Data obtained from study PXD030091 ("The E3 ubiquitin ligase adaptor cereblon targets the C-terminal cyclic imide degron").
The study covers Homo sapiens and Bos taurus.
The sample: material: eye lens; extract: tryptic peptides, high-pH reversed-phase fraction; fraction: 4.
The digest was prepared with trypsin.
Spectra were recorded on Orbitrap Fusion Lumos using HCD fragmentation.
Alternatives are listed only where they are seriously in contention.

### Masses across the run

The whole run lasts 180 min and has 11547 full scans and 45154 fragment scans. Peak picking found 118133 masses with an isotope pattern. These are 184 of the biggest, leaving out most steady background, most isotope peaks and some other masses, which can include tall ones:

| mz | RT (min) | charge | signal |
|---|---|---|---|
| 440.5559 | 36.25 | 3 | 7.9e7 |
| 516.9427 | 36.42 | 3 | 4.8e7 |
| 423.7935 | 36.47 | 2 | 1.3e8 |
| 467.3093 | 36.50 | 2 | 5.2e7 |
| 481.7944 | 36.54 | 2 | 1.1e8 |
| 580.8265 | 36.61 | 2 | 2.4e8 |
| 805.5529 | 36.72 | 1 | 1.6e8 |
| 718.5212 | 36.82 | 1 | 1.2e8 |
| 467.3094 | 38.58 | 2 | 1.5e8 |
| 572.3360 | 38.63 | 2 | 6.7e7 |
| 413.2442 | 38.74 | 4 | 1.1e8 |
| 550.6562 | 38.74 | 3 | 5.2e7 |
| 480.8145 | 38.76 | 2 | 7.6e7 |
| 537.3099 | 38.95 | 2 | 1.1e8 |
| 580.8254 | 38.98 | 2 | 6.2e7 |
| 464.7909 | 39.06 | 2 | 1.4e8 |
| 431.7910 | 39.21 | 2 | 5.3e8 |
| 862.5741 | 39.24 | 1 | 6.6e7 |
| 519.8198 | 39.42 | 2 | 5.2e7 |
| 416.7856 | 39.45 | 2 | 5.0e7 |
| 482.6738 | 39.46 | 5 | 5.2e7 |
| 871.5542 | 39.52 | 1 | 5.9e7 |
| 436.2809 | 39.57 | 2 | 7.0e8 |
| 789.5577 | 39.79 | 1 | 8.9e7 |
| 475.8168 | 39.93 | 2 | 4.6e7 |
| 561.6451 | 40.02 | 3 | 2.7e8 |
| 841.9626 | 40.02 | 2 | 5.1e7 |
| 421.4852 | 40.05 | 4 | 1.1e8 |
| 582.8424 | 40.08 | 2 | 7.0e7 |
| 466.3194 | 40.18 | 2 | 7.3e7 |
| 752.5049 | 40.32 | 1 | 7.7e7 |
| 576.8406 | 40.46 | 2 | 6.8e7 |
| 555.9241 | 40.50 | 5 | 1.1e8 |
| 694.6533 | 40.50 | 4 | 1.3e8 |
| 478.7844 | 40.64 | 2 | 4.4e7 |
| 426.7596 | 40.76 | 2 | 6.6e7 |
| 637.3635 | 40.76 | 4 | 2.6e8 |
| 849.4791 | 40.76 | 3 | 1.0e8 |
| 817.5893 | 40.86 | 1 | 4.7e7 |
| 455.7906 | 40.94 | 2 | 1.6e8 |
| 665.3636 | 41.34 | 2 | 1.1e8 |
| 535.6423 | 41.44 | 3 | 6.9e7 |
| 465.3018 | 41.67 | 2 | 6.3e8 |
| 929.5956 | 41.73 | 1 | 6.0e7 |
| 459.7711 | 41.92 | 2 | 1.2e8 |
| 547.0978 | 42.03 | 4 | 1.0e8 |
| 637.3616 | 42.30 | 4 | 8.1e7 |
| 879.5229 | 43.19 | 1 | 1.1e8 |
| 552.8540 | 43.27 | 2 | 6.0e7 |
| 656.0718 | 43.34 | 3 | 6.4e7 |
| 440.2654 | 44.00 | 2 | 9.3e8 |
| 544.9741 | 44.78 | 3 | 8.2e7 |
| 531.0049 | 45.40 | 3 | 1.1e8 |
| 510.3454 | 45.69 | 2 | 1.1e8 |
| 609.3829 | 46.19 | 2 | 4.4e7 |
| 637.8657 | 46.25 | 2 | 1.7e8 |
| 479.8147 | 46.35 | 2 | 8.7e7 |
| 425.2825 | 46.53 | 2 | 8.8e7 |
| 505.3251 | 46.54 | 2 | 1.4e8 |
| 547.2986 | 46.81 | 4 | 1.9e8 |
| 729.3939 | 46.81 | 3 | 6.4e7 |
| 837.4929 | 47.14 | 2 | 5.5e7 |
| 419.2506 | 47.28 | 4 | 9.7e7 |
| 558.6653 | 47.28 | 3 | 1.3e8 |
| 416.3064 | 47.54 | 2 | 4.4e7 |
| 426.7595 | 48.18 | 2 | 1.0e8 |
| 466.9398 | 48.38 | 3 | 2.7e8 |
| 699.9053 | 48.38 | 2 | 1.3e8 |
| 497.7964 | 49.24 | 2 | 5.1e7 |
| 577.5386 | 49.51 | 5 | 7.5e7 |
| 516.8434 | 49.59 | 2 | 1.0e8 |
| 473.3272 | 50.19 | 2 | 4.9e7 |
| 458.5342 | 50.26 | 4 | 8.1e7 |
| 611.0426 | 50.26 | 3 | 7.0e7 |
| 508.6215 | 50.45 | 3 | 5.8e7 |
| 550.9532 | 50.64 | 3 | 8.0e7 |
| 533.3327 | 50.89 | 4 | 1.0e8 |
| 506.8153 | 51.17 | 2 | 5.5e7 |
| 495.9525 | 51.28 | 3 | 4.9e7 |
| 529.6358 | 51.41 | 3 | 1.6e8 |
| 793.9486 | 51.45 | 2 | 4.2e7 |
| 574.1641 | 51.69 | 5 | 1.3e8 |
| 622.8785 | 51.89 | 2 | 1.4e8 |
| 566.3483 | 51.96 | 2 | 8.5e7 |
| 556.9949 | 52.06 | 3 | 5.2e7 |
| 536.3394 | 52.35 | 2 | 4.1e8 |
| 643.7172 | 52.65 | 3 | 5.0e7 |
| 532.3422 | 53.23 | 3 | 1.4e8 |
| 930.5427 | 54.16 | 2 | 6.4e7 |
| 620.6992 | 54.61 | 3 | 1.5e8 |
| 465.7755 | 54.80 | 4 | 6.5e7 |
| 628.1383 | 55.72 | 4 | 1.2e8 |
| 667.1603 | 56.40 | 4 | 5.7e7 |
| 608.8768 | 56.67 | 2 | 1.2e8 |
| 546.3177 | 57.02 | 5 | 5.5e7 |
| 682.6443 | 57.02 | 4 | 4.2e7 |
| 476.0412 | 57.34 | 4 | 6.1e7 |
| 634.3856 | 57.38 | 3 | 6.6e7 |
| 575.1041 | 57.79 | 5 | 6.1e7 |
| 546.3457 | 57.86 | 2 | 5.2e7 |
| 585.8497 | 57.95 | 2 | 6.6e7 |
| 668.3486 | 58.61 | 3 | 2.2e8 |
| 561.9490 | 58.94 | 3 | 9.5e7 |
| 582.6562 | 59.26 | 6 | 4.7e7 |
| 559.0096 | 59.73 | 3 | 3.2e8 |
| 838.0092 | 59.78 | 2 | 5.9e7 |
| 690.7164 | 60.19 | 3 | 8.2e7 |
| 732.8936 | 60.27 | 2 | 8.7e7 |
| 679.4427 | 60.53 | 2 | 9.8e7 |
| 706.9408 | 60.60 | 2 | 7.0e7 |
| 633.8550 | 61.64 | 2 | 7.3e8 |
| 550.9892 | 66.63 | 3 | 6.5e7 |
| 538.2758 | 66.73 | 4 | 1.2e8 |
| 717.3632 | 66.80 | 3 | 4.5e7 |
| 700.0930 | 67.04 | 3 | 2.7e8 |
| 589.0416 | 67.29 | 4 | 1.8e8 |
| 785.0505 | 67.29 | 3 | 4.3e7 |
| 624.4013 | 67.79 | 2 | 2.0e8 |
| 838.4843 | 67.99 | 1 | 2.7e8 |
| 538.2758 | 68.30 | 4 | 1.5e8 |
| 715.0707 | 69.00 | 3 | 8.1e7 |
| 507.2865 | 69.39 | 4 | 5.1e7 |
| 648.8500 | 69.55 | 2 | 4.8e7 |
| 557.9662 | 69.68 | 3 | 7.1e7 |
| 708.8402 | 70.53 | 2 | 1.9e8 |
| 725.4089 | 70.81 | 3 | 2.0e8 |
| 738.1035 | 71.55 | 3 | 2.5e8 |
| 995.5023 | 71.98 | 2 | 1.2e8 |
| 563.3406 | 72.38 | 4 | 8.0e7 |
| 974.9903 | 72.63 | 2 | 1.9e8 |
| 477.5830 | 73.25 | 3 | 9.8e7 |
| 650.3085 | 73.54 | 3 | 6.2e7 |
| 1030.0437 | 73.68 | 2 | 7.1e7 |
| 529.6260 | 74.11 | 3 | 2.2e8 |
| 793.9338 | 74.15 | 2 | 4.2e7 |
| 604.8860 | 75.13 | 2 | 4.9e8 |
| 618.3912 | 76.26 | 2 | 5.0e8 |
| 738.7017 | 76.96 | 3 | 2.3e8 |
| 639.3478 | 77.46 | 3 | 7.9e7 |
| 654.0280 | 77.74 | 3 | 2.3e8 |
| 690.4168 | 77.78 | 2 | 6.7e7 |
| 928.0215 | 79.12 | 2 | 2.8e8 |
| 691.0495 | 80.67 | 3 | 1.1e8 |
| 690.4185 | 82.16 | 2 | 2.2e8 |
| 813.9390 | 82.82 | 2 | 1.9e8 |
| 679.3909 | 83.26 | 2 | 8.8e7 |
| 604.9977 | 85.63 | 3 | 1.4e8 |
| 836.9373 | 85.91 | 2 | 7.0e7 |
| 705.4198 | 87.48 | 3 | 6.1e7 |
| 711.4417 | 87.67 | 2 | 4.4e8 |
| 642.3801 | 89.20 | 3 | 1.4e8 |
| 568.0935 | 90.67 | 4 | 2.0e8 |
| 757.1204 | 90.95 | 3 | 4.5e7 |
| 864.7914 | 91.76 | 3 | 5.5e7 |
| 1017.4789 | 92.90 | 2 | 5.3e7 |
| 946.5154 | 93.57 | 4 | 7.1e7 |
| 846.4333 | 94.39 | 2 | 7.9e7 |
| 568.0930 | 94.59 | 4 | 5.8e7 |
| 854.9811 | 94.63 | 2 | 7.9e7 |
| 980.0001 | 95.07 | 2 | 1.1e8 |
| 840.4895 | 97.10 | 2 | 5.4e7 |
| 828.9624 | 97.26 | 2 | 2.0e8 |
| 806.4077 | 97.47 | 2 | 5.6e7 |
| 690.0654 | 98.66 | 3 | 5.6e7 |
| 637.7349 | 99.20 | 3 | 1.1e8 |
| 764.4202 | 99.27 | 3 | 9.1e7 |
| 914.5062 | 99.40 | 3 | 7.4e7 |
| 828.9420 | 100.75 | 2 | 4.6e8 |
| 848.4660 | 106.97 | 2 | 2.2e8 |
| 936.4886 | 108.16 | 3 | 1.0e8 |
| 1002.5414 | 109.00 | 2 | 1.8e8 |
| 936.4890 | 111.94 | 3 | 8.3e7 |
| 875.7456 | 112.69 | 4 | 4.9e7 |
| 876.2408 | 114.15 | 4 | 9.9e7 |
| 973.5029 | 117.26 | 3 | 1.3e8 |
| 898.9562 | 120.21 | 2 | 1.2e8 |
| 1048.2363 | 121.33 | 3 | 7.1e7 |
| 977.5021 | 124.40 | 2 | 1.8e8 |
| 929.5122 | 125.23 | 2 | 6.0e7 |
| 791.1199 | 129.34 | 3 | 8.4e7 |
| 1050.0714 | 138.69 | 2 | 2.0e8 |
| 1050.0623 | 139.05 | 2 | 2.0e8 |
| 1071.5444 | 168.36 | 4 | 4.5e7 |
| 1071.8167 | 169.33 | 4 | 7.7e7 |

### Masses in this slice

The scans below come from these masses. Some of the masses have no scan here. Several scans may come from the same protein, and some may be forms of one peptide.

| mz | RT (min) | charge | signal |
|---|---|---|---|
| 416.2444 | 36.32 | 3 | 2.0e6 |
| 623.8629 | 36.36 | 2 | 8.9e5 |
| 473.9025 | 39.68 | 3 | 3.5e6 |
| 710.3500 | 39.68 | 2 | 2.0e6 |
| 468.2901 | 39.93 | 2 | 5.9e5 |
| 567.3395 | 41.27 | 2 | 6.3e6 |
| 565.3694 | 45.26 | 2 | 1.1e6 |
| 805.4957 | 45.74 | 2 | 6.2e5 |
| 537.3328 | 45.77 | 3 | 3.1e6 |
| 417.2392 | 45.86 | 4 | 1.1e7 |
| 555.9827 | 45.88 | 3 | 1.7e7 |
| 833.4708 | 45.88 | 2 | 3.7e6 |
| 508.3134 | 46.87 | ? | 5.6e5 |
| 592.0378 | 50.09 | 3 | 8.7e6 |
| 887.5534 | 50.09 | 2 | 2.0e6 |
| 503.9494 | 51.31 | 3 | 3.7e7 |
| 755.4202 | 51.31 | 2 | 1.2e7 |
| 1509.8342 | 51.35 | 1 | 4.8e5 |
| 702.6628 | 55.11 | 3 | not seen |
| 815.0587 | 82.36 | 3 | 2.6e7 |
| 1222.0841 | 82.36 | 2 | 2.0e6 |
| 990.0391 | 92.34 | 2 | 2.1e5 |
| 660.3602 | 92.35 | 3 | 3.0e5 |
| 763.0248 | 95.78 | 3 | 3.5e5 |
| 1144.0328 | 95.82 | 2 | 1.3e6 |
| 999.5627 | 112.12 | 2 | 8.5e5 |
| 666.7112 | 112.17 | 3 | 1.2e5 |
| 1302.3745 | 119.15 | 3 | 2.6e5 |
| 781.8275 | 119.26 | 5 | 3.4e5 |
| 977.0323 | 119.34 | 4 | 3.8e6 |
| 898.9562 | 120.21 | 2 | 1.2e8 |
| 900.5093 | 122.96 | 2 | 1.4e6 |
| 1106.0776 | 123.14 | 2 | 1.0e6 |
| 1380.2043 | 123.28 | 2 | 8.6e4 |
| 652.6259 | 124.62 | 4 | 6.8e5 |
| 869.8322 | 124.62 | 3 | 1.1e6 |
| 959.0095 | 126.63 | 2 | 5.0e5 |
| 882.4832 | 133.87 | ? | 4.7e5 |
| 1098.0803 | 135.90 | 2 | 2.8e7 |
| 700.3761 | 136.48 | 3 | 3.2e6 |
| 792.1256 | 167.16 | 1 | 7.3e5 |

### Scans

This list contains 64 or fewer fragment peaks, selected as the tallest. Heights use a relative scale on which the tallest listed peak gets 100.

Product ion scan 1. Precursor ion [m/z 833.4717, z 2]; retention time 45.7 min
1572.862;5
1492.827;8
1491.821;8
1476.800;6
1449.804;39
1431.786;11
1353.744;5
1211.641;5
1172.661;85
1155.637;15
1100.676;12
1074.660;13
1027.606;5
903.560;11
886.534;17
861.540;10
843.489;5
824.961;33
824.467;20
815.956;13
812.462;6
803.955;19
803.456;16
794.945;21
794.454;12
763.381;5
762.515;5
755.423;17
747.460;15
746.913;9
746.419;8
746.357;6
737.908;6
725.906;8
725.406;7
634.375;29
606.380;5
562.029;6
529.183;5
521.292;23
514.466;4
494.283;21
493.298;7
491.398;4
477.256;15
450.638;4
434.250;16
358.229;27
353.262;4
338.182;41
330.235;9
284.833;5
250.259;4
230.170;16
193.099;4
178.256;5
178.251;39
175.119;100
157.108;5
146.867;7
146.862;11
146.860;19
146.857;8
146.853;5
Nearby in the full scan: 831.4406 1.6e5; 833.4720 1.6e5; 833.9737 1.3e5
Leading candidate: (tmt)-QYLLRPGDYRR
Probability correct: 0.99
Source protein: Gamma-crystallin F (CRYGF, P23005) (or a close relative)
Fragment ions: 175.119: y(1) | 1172.661: b(8) | 824.961: precursor-NH3²⁺ | 634.375: b(3) | 358.229: b(1) | 521.292: b(2) | 494.283: y(3) | 824.467: precursor-H2O²⁺ | 886.534: b(5)-NH3 | 230.170: intact tag | 1155.637: b(8)-NH3 | 747.460: b(4) | 477.256: y(3)-NH3 | 903.560: b(5) | 330.235: a(1) | 746.913: b(10)²⁺+i | 1492.827: b(10)+i | 746.419: b(10)²⁺ | 1491.821: b(10) | 493.298: a(2) | 746.357: y(6)-NH3 | 737.908: b(10)-NH3²⁺ | 157.108: y(1)-H2O | 763.381: y(6) | 606.380: a(3)

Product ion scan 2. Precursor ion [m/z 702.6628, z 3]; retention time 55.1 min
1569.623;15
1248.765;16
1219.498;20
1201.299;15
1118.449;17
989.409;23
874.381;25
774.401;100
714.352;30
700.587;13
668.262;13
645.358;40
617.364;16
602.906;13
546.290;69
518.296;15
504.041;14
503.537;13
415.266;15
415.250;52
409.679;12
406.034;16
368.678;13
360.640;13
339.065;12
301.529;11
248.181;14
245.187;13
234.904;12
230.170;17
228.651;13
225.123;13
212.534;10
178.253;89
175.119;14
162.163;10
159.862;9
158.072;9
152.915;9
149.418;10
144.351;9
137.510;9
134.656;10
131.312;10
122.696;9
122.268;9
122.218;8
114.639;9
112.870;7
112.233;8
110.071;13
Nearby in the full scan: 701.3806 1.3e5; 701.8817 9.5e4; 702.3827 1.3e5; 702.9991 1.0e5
Leading candidate: (tmt)-GQMVEITEDC(cam)SSLHDR
Probability correct: 0.99
Source protein: Gamma-crystallin F (CRYGF, P23005)
Fragment ions: 774.401: b(5) | 546.290: b(3) | 415.250: b(2) | 645.358: b(4) | 714.352: y(6) | 874.381: y(7) | 989.409: y(8) | 1219.498: y(10) | 1118.449: y(9) | 230.170: intact tag | 617.364: a(4) | 518.296: a(3) | 175.119: y(1) | 110.071: H immonium

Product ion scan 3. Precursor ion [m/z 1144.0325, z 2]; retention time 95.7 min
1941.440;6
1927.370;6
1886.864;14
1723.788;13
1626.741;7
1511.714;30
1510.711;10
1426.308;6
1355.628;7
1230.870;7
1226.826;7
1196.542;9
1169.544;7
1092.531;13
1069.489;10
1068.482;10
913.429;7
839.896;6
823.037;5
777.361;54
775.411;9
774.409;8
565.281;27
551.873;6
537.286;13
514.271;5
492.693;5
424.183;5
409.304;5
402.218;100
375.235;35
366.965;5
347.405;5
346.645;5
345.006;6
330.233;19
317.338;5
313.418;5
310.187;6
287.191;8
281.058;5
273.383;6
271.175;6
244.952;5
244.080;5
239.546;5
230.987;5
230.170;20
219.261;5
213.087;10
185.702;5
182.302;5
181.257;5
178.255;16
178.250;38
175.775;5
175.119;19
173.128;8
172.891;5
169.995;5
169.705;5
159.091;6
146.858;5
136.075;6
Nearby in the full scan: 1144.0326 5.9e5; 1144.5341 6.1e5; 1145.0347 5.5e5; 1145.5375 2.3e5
Leading candidate: (tmt)-GDYPDYQQWMGLNDSIR
Probability correct: 0.99
Source protein: Gamma-crystallin F (CRYGF, P23005)
Fragment ions: 402.218: b(2) | 777.361: b(5) | 375.235: y(3) | 565.281: b(3) | 230.170: intact tag | 175.119: y(1) | 537.286: a(3) | 1510.711: y(12) | 213.087: internal PD | 1069.489: b(7)+i | 1068.482: b(7) | 1196.542: b(8) | 287.191: b(1) | 774.409: y(7) | 159.091: W immonium | 271.175: y(2)-NH3 | 136.075: Y immonium

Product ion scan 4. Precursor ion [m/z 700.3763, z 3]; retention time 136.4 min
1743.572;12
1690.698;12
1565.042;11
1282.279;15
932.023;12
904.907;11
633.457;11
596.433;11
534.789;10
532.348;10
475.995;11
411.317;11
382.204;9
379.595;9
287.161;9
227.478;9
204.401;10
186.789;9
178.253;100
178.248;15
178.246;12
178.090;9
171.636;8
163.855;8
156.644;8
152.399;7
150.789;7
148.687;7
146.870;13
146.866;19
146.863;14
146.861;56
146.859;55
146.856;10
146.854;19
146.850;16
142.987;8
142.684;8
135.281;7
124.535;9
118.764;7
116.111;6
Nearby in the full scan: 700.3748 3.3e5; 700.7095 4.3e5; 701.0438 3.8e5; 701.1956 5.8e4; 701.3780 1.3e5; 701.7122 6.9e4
Leading candidate: not identified

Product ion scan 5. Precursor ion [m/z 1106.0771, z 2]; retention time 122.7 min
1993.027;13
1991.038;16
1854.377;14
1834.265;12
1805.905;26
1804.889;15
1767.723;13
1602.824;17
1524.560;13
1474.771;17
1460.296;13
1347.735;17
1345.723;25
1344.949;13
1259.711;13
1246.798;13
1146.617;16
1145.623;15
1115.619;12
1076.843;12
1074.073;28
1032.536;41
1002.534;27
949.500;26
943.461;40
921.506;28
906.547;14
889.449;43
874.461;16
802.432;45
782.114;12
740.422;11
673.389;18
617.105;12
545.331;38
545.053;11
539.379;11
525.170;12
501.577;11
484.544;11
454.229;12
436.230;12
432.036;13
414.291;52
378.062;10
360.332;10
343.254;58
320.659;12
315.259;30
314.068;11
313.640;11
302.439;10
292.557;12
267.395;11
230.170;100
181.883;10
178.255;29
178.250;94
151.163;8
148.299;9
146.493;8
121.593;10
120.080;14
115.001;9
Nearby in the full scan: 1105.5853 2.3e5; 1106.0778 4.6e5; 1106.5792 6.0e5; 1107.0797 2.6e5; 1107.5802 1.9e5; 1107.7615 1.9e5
Leading candidate: (tmt)-LAMQEFM(ox)ILPVGAENFR
Probability correct: 0.99
Source protein: Alpha-enolase (ENO1, Q9XSJ4)
Fragment ions: 230.170: intact tag | 343.254: b(1) | 414.291: b(2) | 802.432: b(5) | 889.449: y(8) | 1032.536: b(7)-CH4SO | 545.331: b(3) | 315.259: a(1) | 1074.073: precursor-CH4SO²⁺ | 921.506: a(6) | 1002.534: y(9) | 1805.905: y(16)-CH4SO+i | 949.500: b(6) | 1345.723: y(12)-CH4SO | 673.389: b(4) | 1602.824: y(14)-CH4SO | 1474.771: y(13)-CH4SO | 1146.617: b(8)-CH4SO+i | 1145.623: b(8)-CH4SO | 1804.889: y(16)-CH4SO | 120.080: F immonium | 454.229: internal PVGAE | 436.230: y(3) | 1115.619: y(10)

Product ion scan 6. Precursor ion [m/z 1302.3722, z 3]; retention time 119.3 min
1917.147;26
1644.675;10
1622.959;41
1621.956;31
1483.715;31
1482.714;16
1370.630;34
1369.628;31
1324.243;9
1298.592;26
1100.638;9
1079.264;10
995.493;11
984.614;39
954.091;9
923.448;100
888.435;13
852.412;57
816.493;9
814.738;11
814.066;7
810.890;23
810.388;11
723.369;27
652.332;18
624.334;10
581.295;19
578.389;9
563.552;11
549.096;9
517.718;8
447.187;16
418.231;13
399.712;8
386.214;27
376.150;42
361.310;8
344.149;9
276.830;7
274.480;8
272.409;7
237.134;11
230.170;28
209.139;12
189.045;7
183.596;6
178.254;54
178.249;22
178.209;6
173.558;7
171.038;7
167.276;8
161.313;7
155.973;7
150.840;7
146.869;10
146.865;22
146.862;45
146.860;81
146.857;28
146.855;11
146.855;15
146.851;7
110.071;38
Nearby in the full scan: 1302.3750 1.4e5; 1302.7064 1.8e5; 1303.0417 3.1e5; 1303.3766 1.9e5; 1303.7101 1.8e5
Leading candidate: (tmt)-MGYAAEAPYDAIHVGAAAPVVPQALIDQLK(tmt)PGGR
Probability correct: 0.90
Source protein: Protein-L-isoaspartate(D-aspartate) O-methyltransferase (PCMT1, P15246)
Fragment ions: 923.448: b(7) | 852.412: b(6) | 376.150: internal PYD | 1622.959: y(13)+i | 984.614: y(7) | 110.071: H immonium | 1370.630: b(11)+i | 1369.628: b(11) | 1621.956: y(13) | 230.170: intact tag | 386.214: y(4) | 723.369: b(5) | 1298.592: b(10) | 1917.147: y(16) | 581.295: b(3) | 652.332: b(4) | 447.187: internal APYD | 1482.714: b(12) | 418.231: b(2) | 888.435: b(15)²⁺ | 810.388: b(13)²⁺ | 624.334: a(4)

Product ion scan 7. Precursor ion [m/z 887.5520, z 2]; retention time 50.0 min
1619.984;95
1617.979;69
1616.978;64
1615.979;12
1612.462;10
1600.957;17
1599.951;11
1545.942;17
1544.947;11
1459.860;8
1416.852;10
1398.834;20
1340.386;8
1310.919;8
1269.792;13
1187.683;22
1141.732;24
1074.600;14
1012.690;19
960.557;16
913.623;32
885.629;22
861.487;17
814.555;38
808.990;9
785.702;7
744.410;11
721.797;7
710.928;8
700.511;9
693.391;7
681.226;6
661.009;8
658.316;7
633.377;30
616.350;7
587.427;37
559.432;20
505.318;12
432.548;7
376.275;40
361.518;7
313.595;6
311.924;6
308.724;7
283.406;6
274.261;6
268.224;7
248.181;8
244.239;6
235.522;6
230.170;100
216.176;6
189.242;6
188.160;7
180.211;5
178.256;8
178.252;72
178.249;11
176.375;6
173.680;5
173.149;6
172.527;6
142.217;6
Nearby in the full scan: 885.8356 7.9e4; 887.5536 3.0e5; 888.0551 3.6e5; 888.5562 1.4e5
Leading candidate: (tmt)-K(tmt)LNVVEQEK(tmt)
Probability correct: 0.99
Source protein: Alpha-enolase (ENO1, Q9XSJ4)
Fragment ions: 230.170: intact tag | 376.275: y(1) | 814.555: b(3) | 587.427: b(1) | 913.623: b(4) | 633.377: y(3) | 1141.732: b(6) | 885.629: a(4) | 1187.683: y(8) | 559.432: a(1) | 1398.834: b(8) | 1012.690: b(5) | 861.487: y(5) | 960.557: y(6) | 1074.600: y(7) | 1269.792: b(7) | 505.318: y(2) | 744.410: y(4)-H2O | 700.511: b(2) | 616.350: y(3)-NH3

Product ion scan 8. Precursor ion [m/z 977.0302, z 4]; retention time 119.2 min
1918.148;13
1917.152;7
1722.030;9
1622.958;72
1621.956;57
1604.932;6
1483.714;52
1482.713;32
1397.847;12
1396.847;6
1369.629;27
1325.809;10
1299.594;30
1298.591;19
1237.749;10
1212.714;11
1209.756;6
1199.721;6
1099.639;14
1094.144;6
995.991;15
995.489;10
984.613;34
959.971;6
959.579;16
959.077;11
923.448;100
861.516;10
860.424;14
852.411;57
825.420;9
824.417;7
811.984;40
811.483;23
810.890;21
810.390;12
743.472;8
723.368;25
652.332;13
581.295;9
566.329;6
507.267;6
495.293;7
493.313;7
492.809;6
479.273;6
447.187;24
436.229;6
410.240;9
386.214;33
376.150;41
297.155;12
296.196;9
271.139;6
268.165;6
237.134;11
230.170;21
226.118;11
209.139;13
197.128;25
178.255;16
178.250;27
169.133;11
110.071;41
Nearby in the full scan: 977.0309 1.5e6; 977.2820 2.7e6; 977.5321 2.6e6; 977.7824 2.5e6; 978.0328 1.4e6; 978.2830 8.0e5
Same neutral mass as scan 6, in a different charge state and at about the same time. The peaks in common include scan 6's b(10), b(11), b(12), b(13)²⁺, y(4), y(7), y(13) and y(16).
Leading candidate: (tmt)-MGYAAEAPYDAIHVGAAAPVVPQALIDQLK(tmt)PGGR
Probability correct: 0.99
Source protein: Protein-L-isoaspartate(D-aspartate) O-methyltransferase (PCMT1, P15246)
Fragment ions: 923.448: b(7) | 1622.958: y(13)+i | 1621.956: y(13) | 852.411: b(6) | 1483.714: b(12)+i | 110.071: H immonium | 376.150: internal PYD | 811.984: y(13)²⁺+i | 984.613: y(7) | 386.214: y(4) | 1482.713: b(12) | 1369.629: b(11) | 197.128: internal PV | 723.368: b(5) | 447.187: internal APYD | 811.483: y(13)²⁺ | 810.890: b(13)²⁺+i | 230.170: intact tag | 1298.591: b(10) | 959.579: y(16)²⁺+i | 1099.639: y(8) | 652.332: b(4) | 209.139: internal HV-CO | 1918.148: y(16)+i | 810.390: b(13)²⁺ | 297.155: internal PQA | 226.118: internal PQ | 1212.714: y(9) | 169.133: internal PV-CO | 959.077: y(16)²⁺ | 237.134: internal HV | 1325.809: y(10) | 581.295: b(3) | 296.196: internal PVV | 410.240: internal PQAL | 743.472: y(5) | 824.417: a(6) | 1917.152: y(16) | 271.139: internal GAAA | 1604.932: y(13)-NH3 | 1094.144: y(20)²⁺ | 1396.847: y(11) | 268.165: internal APV | 492.809: y(7)²⁺

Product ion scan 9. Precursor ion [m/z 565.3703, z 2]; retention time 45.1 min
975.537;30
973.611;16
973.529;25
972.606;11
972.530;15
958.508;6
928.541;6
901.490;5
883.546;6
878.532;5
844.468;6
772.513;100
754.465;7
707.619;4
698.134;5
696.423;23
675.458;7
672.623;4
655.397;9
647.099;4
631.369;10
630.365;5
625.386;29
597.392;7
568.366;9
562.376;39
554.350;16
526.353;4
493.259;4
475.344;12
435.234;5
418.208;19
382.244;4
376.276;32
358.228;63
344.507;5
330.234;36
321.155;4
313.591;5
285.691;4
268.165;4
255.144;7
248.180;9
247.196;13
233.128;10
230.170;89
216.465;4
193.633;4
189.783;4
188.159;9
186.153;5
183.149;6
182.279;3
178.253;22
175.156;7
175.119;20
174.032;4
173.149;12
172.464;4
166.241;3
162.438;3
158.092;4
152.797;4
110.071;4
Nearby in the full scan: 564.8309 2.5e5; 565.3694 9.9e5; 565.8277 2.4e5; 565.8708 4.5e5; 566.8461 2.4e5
Leading candidate: unassigned
Seems to contain ions of: (tmt)-GGPLAAPYR/2 at m/z 565.83, with 175.119: y(1) | 435.234: y(3) | 554.350: b(4) | 625.386: b(5) | 696.423: b(6) | 844.468: y(8)

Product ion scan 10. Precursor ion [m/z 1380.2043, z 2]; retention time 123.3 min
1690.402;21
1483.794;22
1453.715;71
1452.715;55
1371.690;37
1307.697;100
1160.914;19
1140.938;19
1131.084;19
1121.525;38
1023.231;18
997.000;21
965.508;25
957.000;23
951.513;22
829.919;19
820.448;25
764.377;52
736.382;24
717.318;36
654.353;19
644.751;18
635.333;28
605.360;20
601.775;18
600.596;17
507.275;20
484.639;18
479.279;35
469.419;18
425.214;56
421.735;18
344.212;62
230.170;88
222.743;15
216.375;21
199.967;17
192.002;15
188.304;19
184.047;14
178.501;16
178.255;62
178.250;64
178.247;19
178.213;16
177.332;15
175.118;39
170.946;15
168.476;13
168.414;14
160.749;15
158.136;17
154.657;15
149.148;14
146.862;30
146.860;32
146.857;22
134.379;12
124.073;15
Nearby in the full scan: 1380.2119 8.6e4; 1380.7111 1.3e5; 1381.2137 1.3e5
Leading candidate: (tmt)-NYQEAK(tmt)DAFLGSFLYEYSR
Probability correct: 0.99
Source protein: Albumin (ALB, P02769)
Fragment ions: 1307.697: b(7) | 230.170: intact tag | 1453.715: y(12)+i | 344.212: b(1) | 425.214: y(3) | 1452.715: y(12) | 764.377: b(4) | 175.118: y(1) | 1121.525: y(9) | 1371.690: precursor-NH3²⁺ | 717.318: y(5) | 479.279: a(2) | 635.333: b(3) | 965.508: b(13)²⁺ | 736.382: a(4) | 957.000: b(13)-NH3²⁺ | 507.275: b(2)

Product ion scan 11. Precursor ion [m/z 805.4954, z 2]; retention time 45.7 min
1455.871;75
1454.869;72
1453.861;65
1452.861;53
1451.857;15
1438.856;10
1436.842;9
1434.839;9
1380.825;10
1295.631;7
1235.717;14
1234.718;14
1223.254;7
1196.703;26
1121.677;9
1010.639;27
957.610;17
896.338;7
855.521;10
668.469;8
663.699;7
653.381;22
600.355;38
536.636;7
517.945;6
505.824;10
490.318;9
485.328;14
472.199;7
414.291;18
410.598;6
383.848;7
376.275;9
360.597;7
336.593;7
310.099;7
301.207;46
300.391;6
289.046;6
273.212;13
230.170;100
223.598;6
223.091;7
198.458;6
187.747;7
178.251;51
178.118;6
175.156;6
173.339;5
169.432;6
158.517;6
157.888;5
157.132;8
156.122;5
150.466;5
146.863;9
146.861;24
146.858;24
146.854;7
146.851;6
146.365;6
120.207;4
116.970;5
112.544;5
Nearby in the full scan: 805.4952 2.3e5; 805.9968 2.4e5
Leading candidate: (tmt)-AIADK(tmt)YNK(tmt)
Probability correct: 0.99
Source protein: Aldo-keto reductase family 1 member B1 (AKR1B1, P16116)
Fragment ions: 230.170: intact tag | 301.207: b(1) | 600.355: b(4) | 1010.639: y(4) | 1196.703: y(6) | 653.381: y(3) | 414.291: b(2) | 957.610: b(5) | 485.328: b(3) | 1235.717: b(7)+i | 1234.718: b(7) | 273.212: a(1) | 505.824: y(4)²⁺ | 376.275: y(1) | 490.318: y(2)

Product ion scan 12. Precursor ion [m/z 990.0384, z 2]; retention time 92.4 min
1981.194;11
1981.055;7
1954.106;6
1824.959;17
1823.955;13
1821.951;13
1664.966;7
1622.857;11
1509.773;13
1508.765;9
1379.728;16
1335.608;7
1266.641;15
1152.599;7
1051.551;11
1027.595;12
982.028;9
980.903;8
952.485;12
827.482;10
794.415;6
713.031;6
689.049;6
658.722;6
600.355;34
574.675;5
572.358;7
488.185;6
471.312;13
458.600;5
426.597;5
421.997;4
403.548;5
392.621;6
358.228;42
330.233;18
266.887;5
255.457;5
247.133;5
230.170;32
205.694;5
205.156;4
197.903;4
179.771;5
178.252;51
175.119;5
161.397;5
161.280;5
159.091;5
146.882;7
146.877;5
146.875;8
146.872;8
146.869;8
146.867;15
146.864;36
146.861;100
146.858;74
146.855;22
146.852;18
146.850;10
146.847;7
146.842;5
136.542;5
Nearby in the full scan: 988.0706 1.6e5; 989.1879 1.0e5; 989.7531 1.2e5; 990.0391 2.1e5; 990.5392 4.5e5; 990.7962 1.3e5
Leading candidate: (tmt)-QIEINTVSASFGGLASR
Probability correct: 0.99
Source protein: Glutathione synthetase (GSS, Q5EAC2)
Fragment ions: 358.228: b(1) | 600.355: b(3) | 230.170: intact tag | 330.233: a(1) | 1379.728: y(14) | 1266.641: y(13) | 471.312: b(2) | 1509.773: y(15)+i | 952.485: y(10) | 1027.595: b(7) | 1051.551: y(11) | 827.482: b(5) | 1508.765: y(15) | 1152.599: y(12) | 572.358: a(3) | 794.415: y(8) | 175.119: y(1)

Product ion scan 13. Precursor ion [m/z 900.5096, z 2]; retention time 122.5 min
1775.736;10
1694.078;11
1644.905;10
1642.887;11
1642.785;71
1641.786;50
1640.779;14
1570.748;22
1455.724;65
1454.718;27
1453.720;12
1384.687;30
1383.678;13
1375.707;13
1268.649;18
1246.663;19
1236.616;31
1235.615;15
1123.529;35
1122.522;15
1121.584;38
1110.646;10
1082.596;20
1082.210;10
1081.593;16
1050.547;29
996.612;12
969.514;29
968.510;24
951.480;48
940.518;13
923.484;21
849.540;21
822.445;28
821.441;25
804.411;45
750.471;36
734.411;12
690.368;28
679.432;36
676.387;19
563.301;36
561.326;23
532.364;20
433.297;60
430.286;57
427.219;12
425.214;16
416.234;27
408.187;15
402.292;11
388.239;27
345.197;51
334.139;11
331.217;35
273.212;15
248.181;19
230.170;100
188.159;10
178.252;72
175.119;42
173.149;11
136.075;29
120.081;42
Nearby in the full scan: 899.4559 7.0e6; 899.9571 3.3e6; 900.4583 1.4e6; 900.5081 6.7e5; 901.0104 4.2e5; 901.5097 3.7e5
Leading candidate: (tmt)-TVMENFVAFVGK(tmt)
Probability correct: 0.99
Source protein: a variant or close relative of Albumin (ALB, P02769)
Fragment ions: 230.170: intact tag | 433.297: y(2) | 430.286: b(2) | 951.480: b(6) | 804.411: b(5) | 120.081: F immonium | 1121.584: b(8) | 679.432: y(4) | 750.471: y(5) | 331.217: b(1) | 1050.547: b(7) | 690.368: b(4) | 561.326: b(3) | 923.484: a(6) | 849.540: y(6) | 532.364: y(3) | 1268.649: b(9) | 996.612: y(7) | 402.292: a(2) | 1110.646: y(8)

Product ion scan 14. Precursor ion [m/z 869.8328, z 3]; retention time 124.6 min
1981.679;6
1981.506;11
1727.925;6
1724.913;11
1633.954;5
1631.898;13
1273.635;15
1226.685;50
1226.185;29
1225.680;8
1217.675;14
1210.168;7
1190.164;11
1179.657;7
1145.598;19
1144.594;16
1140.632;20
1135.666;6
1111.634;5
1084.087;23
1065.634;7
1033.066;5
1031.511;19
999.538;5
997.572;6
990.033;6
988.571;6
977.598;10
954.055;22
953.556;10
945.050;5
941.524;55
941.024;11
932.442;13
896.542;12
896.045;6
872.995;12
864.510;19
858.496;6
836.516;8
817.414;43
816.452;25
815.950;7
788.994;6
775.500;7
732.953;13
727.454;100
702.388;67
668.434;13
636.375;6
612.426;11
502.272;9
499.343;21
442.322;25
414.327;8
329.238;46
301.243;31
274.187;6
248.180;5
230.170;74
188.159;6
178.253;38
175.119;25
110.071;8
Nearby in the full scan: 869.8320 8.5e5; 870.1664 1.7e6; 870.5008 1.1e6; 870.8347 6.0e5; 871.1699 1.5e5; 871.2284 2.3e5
Leading candidate: (tmt)-VIGIDHIK(tmt)ELVDDSINNVR
Probability correct: 0.99
Source protein: Protein-L-isoaspartate(D-aspartate) O-methyltransferase (PCMT1, P15246)
Fragment ions: 727.454: b(5) | 230.170: intact tag | 702.388: y(6) | 329.238: b(1) | 817.414: y(7) | 301.243: a(1) | 175.119: y(1) | 442.322: b(2) | 499.343: b(3) | 1145.598: y(10)+i | 1031.511: y(9) | 864.510: b(6) | 1144.594: y(10) | 1273.635: y(11) | 932.442: y(8) | 612.426: b(4) | 941.024: y(14)²⁺ | 977.598: b(7) | 953.556: b(13)²⁺ | 502.272: y(4) | 110.071: H immonium | 414.327: a(2) | 836.516: a(6) | 815.950: y(12)²⁺ | 788.994: b(10)²⁺ | 274.187: y(2) | 896.045: b(12)²⁺ | 945.050: b(13)-NH3²⁺

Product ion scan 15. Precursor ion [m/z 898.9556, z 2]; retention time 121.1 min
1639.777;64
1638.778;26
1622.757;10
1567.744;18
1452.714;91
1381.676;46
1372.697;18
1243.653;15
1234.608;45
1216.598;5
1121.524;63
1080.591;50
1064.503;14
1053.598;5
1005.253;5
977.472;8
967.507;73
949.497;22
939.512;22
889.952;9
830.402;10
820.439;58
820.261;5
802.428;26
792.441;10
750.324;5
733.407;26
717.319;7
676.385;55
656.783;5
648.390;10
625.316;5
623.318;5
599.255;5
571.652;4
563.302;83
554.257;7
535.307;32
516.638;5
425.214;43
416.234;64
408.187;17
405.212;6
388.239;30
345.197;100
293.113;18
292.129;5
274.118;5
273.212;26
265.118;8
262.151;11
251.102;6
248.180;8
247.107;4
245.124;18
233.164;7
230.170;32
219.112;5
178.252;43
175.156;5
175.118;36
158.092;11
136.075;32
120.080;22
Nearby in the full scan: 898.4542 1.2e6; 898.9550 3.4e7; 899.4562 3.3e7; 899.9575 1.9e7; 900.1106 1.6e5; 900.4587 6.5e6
Compared with scan 10, the neutral mass is about 962.50 Da lighter. Recurring here: that scan's y(1), y(3), y(5), y(9) and y(12). Shifted by that mass: that scan's b(7) to 345.197 (b(1) here).
Leading candidate: (tmt)-DAFLGSFLYEYSR
Probability correct: 0.99
Source protein: Albumin (ALB, P02769)
Fragment ions: 345.197: b(1) | 1452.714: y(12) | 563.302: b(3) | 967.507: b(7) | 416.234: b(2) | 1121.524: y(9) | 820.439: b(6) | 676.385: b(4) | 1080.591: b(8) | 1381.676: y(11) | 1234.608: y(10) | 425.214: y(3) | 175.118: y(1) | 136.075: Y immonium | 230.170: intact tag | 535.307: a(3) | 388.239: a(2) | 802.428: b(6)-H2O | 733.407: b(5) | 939.512: a(7) | 120.080: F immonium | 949.497: b(7)-H2O | 293.113: internal YE | 1372.697: b(10) | 245.124: y(2)-NH3 | 408.187: y(3)-NH3 | 1243.653: b(9) | 1064.503: y(8) | 158.092: y(1)-NH3 | 262.151: y(2) | 830.402: y(6) | 648.390: a(4) | 792.441: a(6) | 889.952: precursor-H2O²⁺ | 265.118: internal YE-CO | 977.472: y(7) | 554.257: y(4) | 717.319: y(5) | 251.102: internal YS | 405.212: internal FLGS | 292.129: internal GSF | 1216.598: y(10)-H2O | 219.112: internal AF | 274.118: internal GSF-H2O

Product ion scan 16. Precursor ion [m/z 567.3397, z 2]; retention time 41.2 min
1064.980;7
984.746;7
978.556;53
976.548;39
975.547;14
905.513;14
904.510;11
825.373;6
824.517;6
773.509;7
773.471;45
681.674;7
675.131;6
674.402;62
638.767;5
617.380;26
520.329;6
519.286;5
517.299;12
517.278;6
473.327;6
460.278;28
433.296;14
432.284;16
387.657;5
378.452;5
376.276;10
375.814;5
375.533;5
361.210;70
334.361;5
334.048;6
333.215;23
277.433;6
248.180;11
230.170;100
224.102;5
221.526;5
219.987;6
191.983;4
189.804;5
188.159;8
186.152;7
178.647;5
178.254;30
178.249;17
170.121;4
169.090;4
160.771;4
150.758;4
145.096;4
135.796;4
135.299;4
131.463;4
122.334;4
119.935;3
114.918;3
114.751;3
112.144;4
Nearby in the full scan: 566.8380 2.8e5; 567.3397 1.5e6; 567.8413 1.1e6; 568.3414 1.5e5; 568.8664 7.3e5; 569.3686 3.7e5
Leading candidate: (tmt)-MVGPSGK(tmt)
Probability correct: 0.99
Source protein: Protein-L-isoaspartate(D-aspartate) O-methyltransferase (PCMT1, P15246)
Fragment ions: 230.170: intact tag | 361.210: b(1) | 674.402: y(5) | 773.471: y(6) | 460.278: b(2) | 617.380: y(4) | 333.215: a(1) | 432.284: a(2) | 433.296: y(2) | 517.299: b(3) | 376.276: y(1) | 520.329: y(3)

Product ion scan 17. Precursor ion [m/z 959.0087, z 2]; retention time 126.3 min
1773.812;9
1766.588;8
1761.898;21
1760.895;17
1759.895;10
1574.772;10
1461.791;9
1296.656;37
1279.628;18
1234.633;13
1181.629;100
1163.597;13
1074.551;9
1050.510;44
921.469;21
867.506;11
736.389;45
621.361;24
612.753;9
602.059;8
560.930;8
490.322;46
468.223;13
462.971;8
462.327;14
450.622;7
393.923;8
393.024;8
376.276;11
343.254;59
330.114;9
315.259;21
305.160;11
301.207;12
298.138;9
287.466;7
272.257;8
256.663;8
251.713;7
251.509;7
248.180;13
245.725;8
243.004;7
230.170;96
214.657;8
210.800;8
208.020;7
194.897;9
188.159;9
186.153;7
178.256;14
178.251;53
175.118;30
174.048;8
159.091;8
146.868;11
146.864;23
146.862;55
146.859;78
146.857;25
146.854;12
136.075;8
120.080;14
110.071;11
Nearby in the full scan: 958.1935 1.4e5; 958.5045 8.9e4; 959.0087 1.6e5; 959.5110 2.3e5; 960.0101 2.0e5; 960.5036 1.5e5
Leading candidate: (tmt)-LFMDGQEIAVVYFR
Probability correct: 0.99
Source protein: Glutathione synthetase (GSS, Q5EAC2)
Fragment ions: 1181.629: y(10) | 230.170: intact tag | 343.254: b(1) | 490.322: b(2) | 736.389: b(4) | 1050.510: b(7) | 1296.656: y(11) | 175.118: y(1) | 621.361: b(3) | 315.259: a(1) | 921.469: b(6) | 1279.628: y(11)-NH3 | 120.080: F immonium | 462.327: a(2) | 1163.597: b(8) | 1234.633: b(9) | 468.223: y(3)-NH3 | 867.506: y(7) | 305.160: y(2)-NH3 | 1574.772: y(13) | 136.075: Y immonium

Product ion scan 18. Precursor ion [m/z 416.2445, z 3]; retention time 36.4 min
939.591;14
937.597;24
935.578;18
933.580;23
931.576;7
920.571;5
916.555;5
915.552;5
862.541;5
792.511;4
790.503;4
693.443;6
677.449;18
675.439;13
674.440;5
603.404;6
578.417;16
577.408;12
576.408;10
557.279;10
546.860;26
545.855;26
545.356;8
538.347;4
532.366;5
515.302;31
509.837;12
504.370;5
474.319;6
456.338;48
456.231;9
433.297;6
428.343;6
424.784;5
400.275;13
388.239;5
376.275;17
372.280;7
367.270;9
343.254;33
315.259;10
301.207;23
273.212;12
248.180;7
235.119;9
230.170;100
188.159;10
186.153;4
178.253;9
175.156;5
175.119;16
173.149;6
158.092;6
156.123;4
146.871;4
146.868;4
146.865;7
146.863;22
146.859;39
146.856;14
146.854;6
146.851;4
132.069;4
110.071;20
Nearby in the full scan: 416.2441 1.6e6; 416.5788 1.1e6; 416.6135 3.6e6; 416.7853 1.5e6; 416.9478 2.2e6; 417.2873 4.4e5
Leading candidate: (tmt)-LIPHTGSHR
Probability correct: 0.99
Source protein: Gamma-crystallin F (CRYGF, P23005)
Fragment ions: 230.170: intact tag | 456.338: b(2) | 343.254: b(1) | 110.071: H immonium | 175.119: y(1) | 315.259: a(1) | 557.279: y(5) | 456.231: y(4) | 428.343: a(2) | 158.092: y(1)-NH3

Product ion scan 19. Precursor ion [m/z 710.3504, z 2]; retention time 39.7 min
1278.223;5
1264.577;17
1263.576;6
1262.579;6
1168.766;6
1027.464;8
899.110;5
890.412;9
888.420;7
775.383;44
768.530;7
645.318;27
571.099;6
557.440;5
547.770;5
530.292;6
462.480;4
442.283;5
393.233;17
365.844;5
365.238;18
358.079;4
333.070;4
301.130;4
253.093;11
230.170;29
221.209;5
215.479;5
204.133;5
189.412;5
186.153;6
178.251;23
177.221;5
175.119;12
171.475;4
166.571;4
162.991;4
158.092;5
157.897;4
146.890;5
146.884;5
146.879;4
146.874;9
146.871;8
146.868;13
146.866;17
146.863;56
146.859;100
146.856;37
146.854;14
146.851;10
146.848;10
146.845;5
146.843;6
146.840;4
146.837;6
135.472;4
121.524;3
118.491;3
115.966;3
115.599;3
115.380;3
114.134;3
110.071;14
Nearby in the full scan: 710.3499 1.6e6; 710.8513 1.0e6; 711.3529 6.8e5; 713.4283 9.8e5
Leading candidate: (tmt)-YHDWGATNAR
Probability correct: 0.99
Source protein: Gamma-crystallin F (CRYGF, P23005)
Fragment ions: 775.383: y(7) | 230.170: intact tag | 645.318: b(3) | 365.238: a(1) | 393.233: b(1) | 110.071: H immonium | 175.119: y(1) | 890.412: y(8) | 1027.464: y(9) | 888.420: b(5) | 530.292: b(2) | 158.092: y(1)-NH3

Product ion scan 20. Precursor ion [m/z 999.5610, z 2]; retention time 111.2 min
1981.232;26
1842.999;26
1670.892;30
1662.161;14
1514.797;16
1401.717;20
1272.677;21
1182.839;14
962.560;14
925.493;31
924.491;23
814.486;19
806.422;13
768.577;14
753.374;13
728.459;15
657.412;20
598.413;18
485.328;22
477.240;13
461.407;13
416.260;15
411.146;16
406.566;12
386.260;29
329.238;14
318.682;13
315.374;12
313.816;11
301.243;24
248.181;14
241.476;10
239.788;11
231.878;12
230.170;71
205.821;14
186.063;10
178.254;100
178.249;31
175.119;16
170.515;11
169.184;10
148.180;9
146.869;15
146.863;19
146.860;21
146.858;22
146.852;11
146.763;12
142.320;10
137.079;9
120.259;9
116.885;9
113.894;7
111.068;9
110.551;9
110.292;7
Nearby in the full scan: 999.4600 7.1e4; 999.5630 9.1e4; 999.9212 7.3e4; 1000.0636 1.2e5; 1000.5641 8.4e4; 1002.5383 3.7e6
Leading candidate: (tmt)-VGVLESFLPGQPEAVAR
Probability correct: 0.99
Source protein: Glutathione synthetase (GSS, Q5EAC2)
Fragment ions: 230.170: intact tag | 386.260: b(2) | 301.243: a(1) | 924.491: y(9) | 485.328: b(3) | 814.486: b(6) | 598.413: b(4) | 175.119: y(1) | 416.260: y(4) | 329.238: b(1)

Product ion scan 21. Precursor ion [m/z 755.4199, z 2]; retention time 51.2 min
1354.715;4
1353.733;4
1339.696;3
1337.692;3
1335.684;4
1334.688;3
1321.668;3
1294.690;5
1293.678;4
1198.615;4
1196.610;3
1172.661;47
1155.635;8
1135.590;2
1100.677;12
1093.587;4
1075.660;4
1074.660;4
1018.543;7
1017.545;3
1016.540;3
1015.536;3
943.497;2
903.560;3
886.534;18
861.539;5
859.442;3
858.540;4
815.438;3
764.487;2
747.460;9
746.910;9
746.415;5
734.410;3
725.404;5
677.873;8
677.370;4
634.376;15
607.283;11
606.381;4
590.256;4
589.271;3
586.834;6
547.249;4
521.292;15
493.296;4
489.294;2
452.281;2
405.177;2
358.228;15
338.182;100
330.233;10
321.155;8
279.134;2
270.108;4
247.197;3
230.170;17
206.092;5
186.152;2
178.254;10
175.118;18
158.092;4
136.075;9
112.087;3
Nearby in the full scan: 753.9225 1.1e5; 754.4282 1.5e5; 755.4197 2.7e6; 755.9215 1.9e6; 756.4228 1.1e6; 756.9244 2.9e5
Against scan 1, the neutral mass is about 156.10 Da lighter. Recurring here: that scan's b(1), b(2), b(3), b(4), b(5), b(8) and y(1). Moved by the same mass: that scan's y(3) to 338.182 (y(2) here), y(6) to 607.283 (y(5) here).
Leading candidate: (tmt)-QYLLRPGDYR
Probability correct: 0.99
Source protein: Gamma-crystallin F (CRYGF, P23005) (or a close relative)
Fragment ions: 338.182: y(2) | 1172.661: b(8) | 886.534: b(5)-NH3 | 175.118: y(1) | 230.170: intact tag | 358.228: b(1) | 521.292: b(2) | 634.376: b(3) | 607.283: y(5) | 330.233: a(1) | 746.910: precursor-NH3²⁺ | 136.075: Y immonium | 747.460: b(4) | 321.155: y(2)-NH3 | 1155.635: b(8)-NH3 | 586.834: b(8)²⁺ | 746.415: precursor-H2O²⁺ | 270.108: internal PGD | 493.296: a(2) | 158.092: y(1)-NH3 | 590.256: y(5)-NH3 | 606.381: a(3) | 112.087: R-NH3 immonium | 903.560: b(5) | 859.442: y(7)-NH3 | 589.271: y(5)-H2O | 1135.590: y(9)-NH3 | 452.281: b(5)²⁺

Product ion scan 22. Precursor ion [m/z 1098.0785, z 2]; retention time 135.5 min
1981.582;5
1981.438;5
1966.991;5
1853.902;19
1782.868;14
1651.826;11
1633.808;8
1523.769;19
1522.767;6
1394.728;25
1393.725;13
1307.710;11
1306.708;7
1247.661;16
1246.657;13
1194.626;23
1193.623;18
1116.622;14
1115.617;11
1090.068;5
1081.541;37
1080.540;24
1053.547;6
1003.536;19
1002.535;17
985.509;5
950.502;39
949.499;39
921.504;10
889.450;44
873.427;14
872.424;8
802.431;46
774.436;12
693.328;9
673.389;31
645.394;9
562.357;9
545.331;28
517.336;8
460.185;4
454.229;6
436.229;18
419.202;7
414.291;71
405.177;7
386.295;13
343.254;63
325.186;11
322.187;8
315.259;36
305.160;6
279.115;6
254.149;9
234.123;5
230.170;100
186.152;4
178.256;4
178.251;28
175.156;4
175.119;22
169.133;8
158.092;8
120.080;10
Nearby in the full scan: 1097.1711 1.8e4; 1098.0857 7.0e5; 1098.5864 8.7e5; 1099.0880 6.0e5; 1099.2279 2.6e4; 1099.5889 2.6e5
Relative to scan 5, this peptide measures about 16.00 Da lighter. The peaks in common include scan 5's b(3), b(4), b(5), b(6), y(3), y(8), y(9) and y(10).
Leading candidate: (tmt)-LAMQEFMILPVGAENFR
Probability correct: 0.99
Source protein: Alpha-enolase (ENO1, Q9XSJ4)
Fragment ions: 230.170: intact tag | 414.291: b(2) | 343.254: b(1) | 802.431: b(5) | 889.450: y(8) | 950.502: b(6)+i | 949.499: b(6) | 315.259: a(1) | 673.389: b(4) | 545.331: b(3) | 1080.540: b(7) | 1194.626: b(8)+i | 175.119: y(1) | 1003.536: y(9)+i | 436.229: y(3) | 1193.623: b(8) | 1002.535: y(9) | 1247.661: y(11)+i | 1116.622: y(10)+i | 1246.657: y(11) | 386.295: a(2) | 1393.725: y(12) | 774.436: a(5) | 325.186: internal PVGA | 1115.617: y(10) | 120.080: F immonium | 921.504: a(6) | 254.149: internal PVG | 693.328: y(6) | 645.394: a(4) | 517.336: a(3) | 872.424: y(8)-NH3 | 322.187: y(2) | 158.092: y(1)-NH3 | 1633.808: y(14)-NH3 | 419.202: y(3)-NH3 | 405.177: internal QEF | 1306.708: b(9) | 454.229: internal PVGAE | 305.160: y(2)-NH3 | 1522.767: y(13) | 279.115: internal FM | 985.509: y(9)-NH3 | 460.185: internal AMQE

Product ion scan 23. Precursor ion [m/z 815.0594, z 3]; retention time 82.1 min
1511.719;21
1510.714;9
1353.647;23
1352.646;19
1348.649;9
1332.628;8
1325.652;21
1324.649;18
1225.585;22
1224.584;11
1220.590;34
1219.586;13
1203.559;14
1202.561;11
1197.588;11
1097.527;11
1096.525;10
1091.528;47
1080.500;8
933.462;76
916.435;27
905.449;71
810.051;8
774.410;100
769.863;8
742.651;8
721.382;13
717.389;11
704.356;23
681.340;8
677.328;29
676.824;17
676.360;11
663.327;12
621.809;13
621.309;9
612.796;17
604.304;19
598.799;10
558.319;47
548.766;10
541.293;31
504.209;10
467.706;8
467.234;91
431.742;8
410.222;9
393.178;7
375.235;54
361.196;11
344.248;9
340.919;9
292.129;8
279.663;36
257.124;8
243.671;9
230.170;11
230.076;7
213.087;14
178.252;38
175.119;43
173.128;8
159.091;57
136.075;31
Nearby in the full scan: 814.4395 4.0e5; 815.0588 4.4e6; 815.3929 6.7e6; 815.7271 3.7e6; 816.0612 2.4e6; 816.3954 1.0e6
Compared with scan 3, the neutral mass is about 156.11 Da heavier. The peaks in common include that scan's y(1), y(3), y(7) and y(12). Shifted by that mass: that scan's b(2) to 558.319 (b(3) here), b(3) to 721.382 (b(4) here), b(5) to 933.462 (b(6) here), b(7) to 1224.584 (b(8) here), b(8) to 1352.646 (b(9) here).
Leading candidate: (tmt)-RGDYPDYQQWMGLNDSIR
Probability correct: 0.99
Source protein: Gamma-crystallin F (CRYGF, P23005)
Fragment ions: 774.410: y(7) | 467.234: b(6)²⁺ | 933.462: b(6) | 905.449: y(8) | 159.091: W immonium | 375.235: y(3) | 1091.528: y(9) | 558.319: b(3) | 175.119: y(1) | 279.663: b(3)²⁺ | 541.293: b(3)-NH3 | 136.075: Y immonium | 916.435: b(6)-NH3 | 1353.647: b(9)+i | 704.356: b(4)-NH3 | 1325.652: a(9)+i | 604.304: y(5) | 1352.646: b(9) | 1324.649: a(9) | 612.796: b(8)²⁺ | 676.824: b(9)²⁺ | 213.087: internal PD | 1203.559: y(10)-NH3+i | 721.382: b(4) | 1219.586: y(10) | 1224.584: b(8) | 1202.561: y(10)-NH3 | 1097.527: b(7)+i | 361.196: b(4)²⁺ | 717.389: y(6) | 230.170: intact tag | 548.766: b(7)²⁺ | 1096.525: b(7) | 504.209: internal PDYQ | 1510.714: y(12) | 292.129: internal YQ | 257.124: internal QQ | 769.863: b(10)²⁺ | 230.076: internal ND

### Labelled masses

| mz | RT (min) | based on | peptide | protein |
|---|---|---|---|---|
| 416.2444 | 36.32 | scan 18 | (tmt)-LIPHTGSHR | CRYGF |
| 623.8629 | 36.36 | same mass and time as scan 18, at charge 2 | (tmt)-LIPHTGSHR | CRYGF |
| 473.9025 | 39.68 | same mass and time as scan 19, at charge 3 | (tmt)-YHDWGATNAR | CRYGF |
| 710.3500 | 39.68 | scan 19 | (tmt)-YHDWGATNAR | CRYGF |
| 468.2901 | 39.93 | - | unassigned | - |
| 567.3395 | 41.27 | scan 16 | (tmt)-MVGPSGK(tmt) | PCMT1 |
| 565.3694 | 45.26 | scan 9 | unassigned | - |
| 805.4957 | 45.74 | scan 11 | (tmt)-AIADK(tmt)YNK(tmt) | AKR1B1 |
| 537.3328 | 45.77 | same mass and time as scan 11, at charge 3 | (tmt)-AIADK(tmt)YNK(tmt) | AKR1B1 |
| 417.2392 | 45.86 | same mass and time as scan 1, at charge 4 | (tmt)-QYLLRPGDYRR | CRYGF (or a close relative) |
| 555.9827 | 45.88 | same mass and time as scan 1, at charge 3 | (tmt)-QYLLRPGDYRR | CRYGF (or a close relative) |
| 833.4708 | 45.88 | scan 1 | (tmt)-QYLLRPGDYRR | CRYGF (or a close relative) |
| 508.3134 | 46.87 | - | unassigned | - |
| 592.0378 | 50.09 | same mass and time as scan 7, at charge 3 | (tmt)-K(tmt)LNVVEQEK(tmt) | ENO1 |
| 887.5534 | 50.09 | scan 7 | (tmt)-K(tmt)LNVVEQEK(tmt) | ENO1 |
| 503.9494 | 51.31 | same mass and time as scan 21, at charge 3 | (tmt)-QYLLRPGDYR | CRYGF (or a close relative) |
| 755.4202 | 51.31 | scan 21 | (tmt)-QYLLRPGDYR | CRYGF (or a close relative) |
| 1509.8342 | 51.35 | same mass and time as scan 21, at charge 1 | (tmt)-QYLLRPGDYR | CRYGF (or a close relative) |
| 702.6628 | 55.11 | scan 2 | (tmt)-GQMVEITEDC(cam)SSLHDR | CRYGF |
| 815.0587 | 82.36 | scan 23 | (tmt)-RGDYPDYQQWMGLNDSIR | CRYGF |
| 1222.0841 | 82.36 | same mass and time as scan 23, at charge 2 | (tmt)-RGDYPDYQQWMGLNDSIR | CRYGF |
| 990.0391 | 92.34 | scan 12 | (tmt)-QIEINTVSASFGGLASR | GSS |
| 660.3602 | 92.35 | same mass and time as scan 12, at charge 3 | (tmt)-QIEINTVSASFGGLASR | GSS |
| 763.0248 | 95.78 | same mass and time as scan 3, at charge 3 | (tmt)-GDYPDYQQWMGLNDSIR | CRYGF |
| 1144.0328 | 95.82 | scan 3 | (tmt)-GDYPDYQQWMGLNDSIR | CRYGF |
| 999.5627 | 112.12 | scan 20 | (tmt)-VGVLESFLPGQPEAVAR | GSS |
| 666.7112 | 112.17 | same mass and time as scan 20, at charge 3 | (tmt)-VGVLESFLPGQPEAVAR | GSS |
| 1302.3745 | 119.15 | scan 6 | (tmt)-MGYAAEAPYDAIHVGAAAPVVPQALIDQLK(tmt)PGGR | PCMT1 |
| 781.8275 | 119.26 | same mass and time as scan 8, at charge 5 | (tmt)-MGYAAEAPYDAIHVGAAAPVVPQALIDQLK(tmt)PGGR | PCMT1 |
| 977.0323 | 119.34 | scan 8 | (tmt)-MGYAAEAPYDAIHVGAAAPVVPQALIDQLK(tmt)PGGR | PCMT1 |
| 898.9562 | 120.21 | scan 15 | (tmt)-DAFLGSFLYEYSR | ALB |
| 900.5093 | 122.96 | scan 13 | (tmt)-TVMENFVAFVGK(tmt) | a variant or close relative of ALB |
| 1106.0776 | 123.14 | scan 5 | (tmt)-LAMQEFM(ox)ILPVGAENFR | ENO1 |
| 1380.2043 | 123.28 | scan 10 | (tmt)-NYQEAK(tmt)DAFLGSFLYEYSR | ALB |
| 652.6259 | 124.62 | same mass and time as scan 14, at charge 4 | (tmt)-VIGIDHIK(tmt)ELVDDSINNVR | PCMT1 |
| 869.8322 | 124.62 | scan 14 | (tmt)-VIGIDHIK(tmt)ELVDDSINNVR | PCMT1 |
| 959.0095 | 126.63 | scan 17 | (tmt)-LFMDGQEIAVVYFR | GSS |
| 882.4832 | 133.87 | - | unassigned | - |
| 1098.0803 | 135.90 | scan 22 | (tmt)-LAMQEFMILPVGAENFR | ENO1 |
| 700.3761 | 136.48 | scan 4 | unassigned | - |
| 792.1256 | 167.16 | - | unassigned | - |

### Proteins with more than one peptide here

- Scans 1, 2, 3, 18, 19, 21 and 23: 7 peptides of Gamma-crystallin F (CRYGF, P23005). These scans cover residues 60-77, 81-89, 100-115 and 143-163 of its 174 residues. 2 of the peptides could also come from a close relative.
- Scans 5, 7 and 22: 2 peptides of Alpha-enolase (ENO1, Q9XSJ4). These scans cover residues 81-89 and 163-179 of its 434 residues.
- Scans 6, 8, 14 and 16: 3 peptides of Protein-L-isoaspartate(D-aspartate) O-methyltransferase (PCMT1, P15246). These scans cover residues 99-124 and 145-178 of its 227 residues.
- Scans 10, 13 and 15: 3 peptides of Albumin (ALB, P02769) or of its close relatives.
- Scans 12, 17 and 20: 3 peptides of Glutathione synthetase (GSS, Q5EAC2). These scans cover residues 142-158, 254-267 and 314-330 of its 474 residues.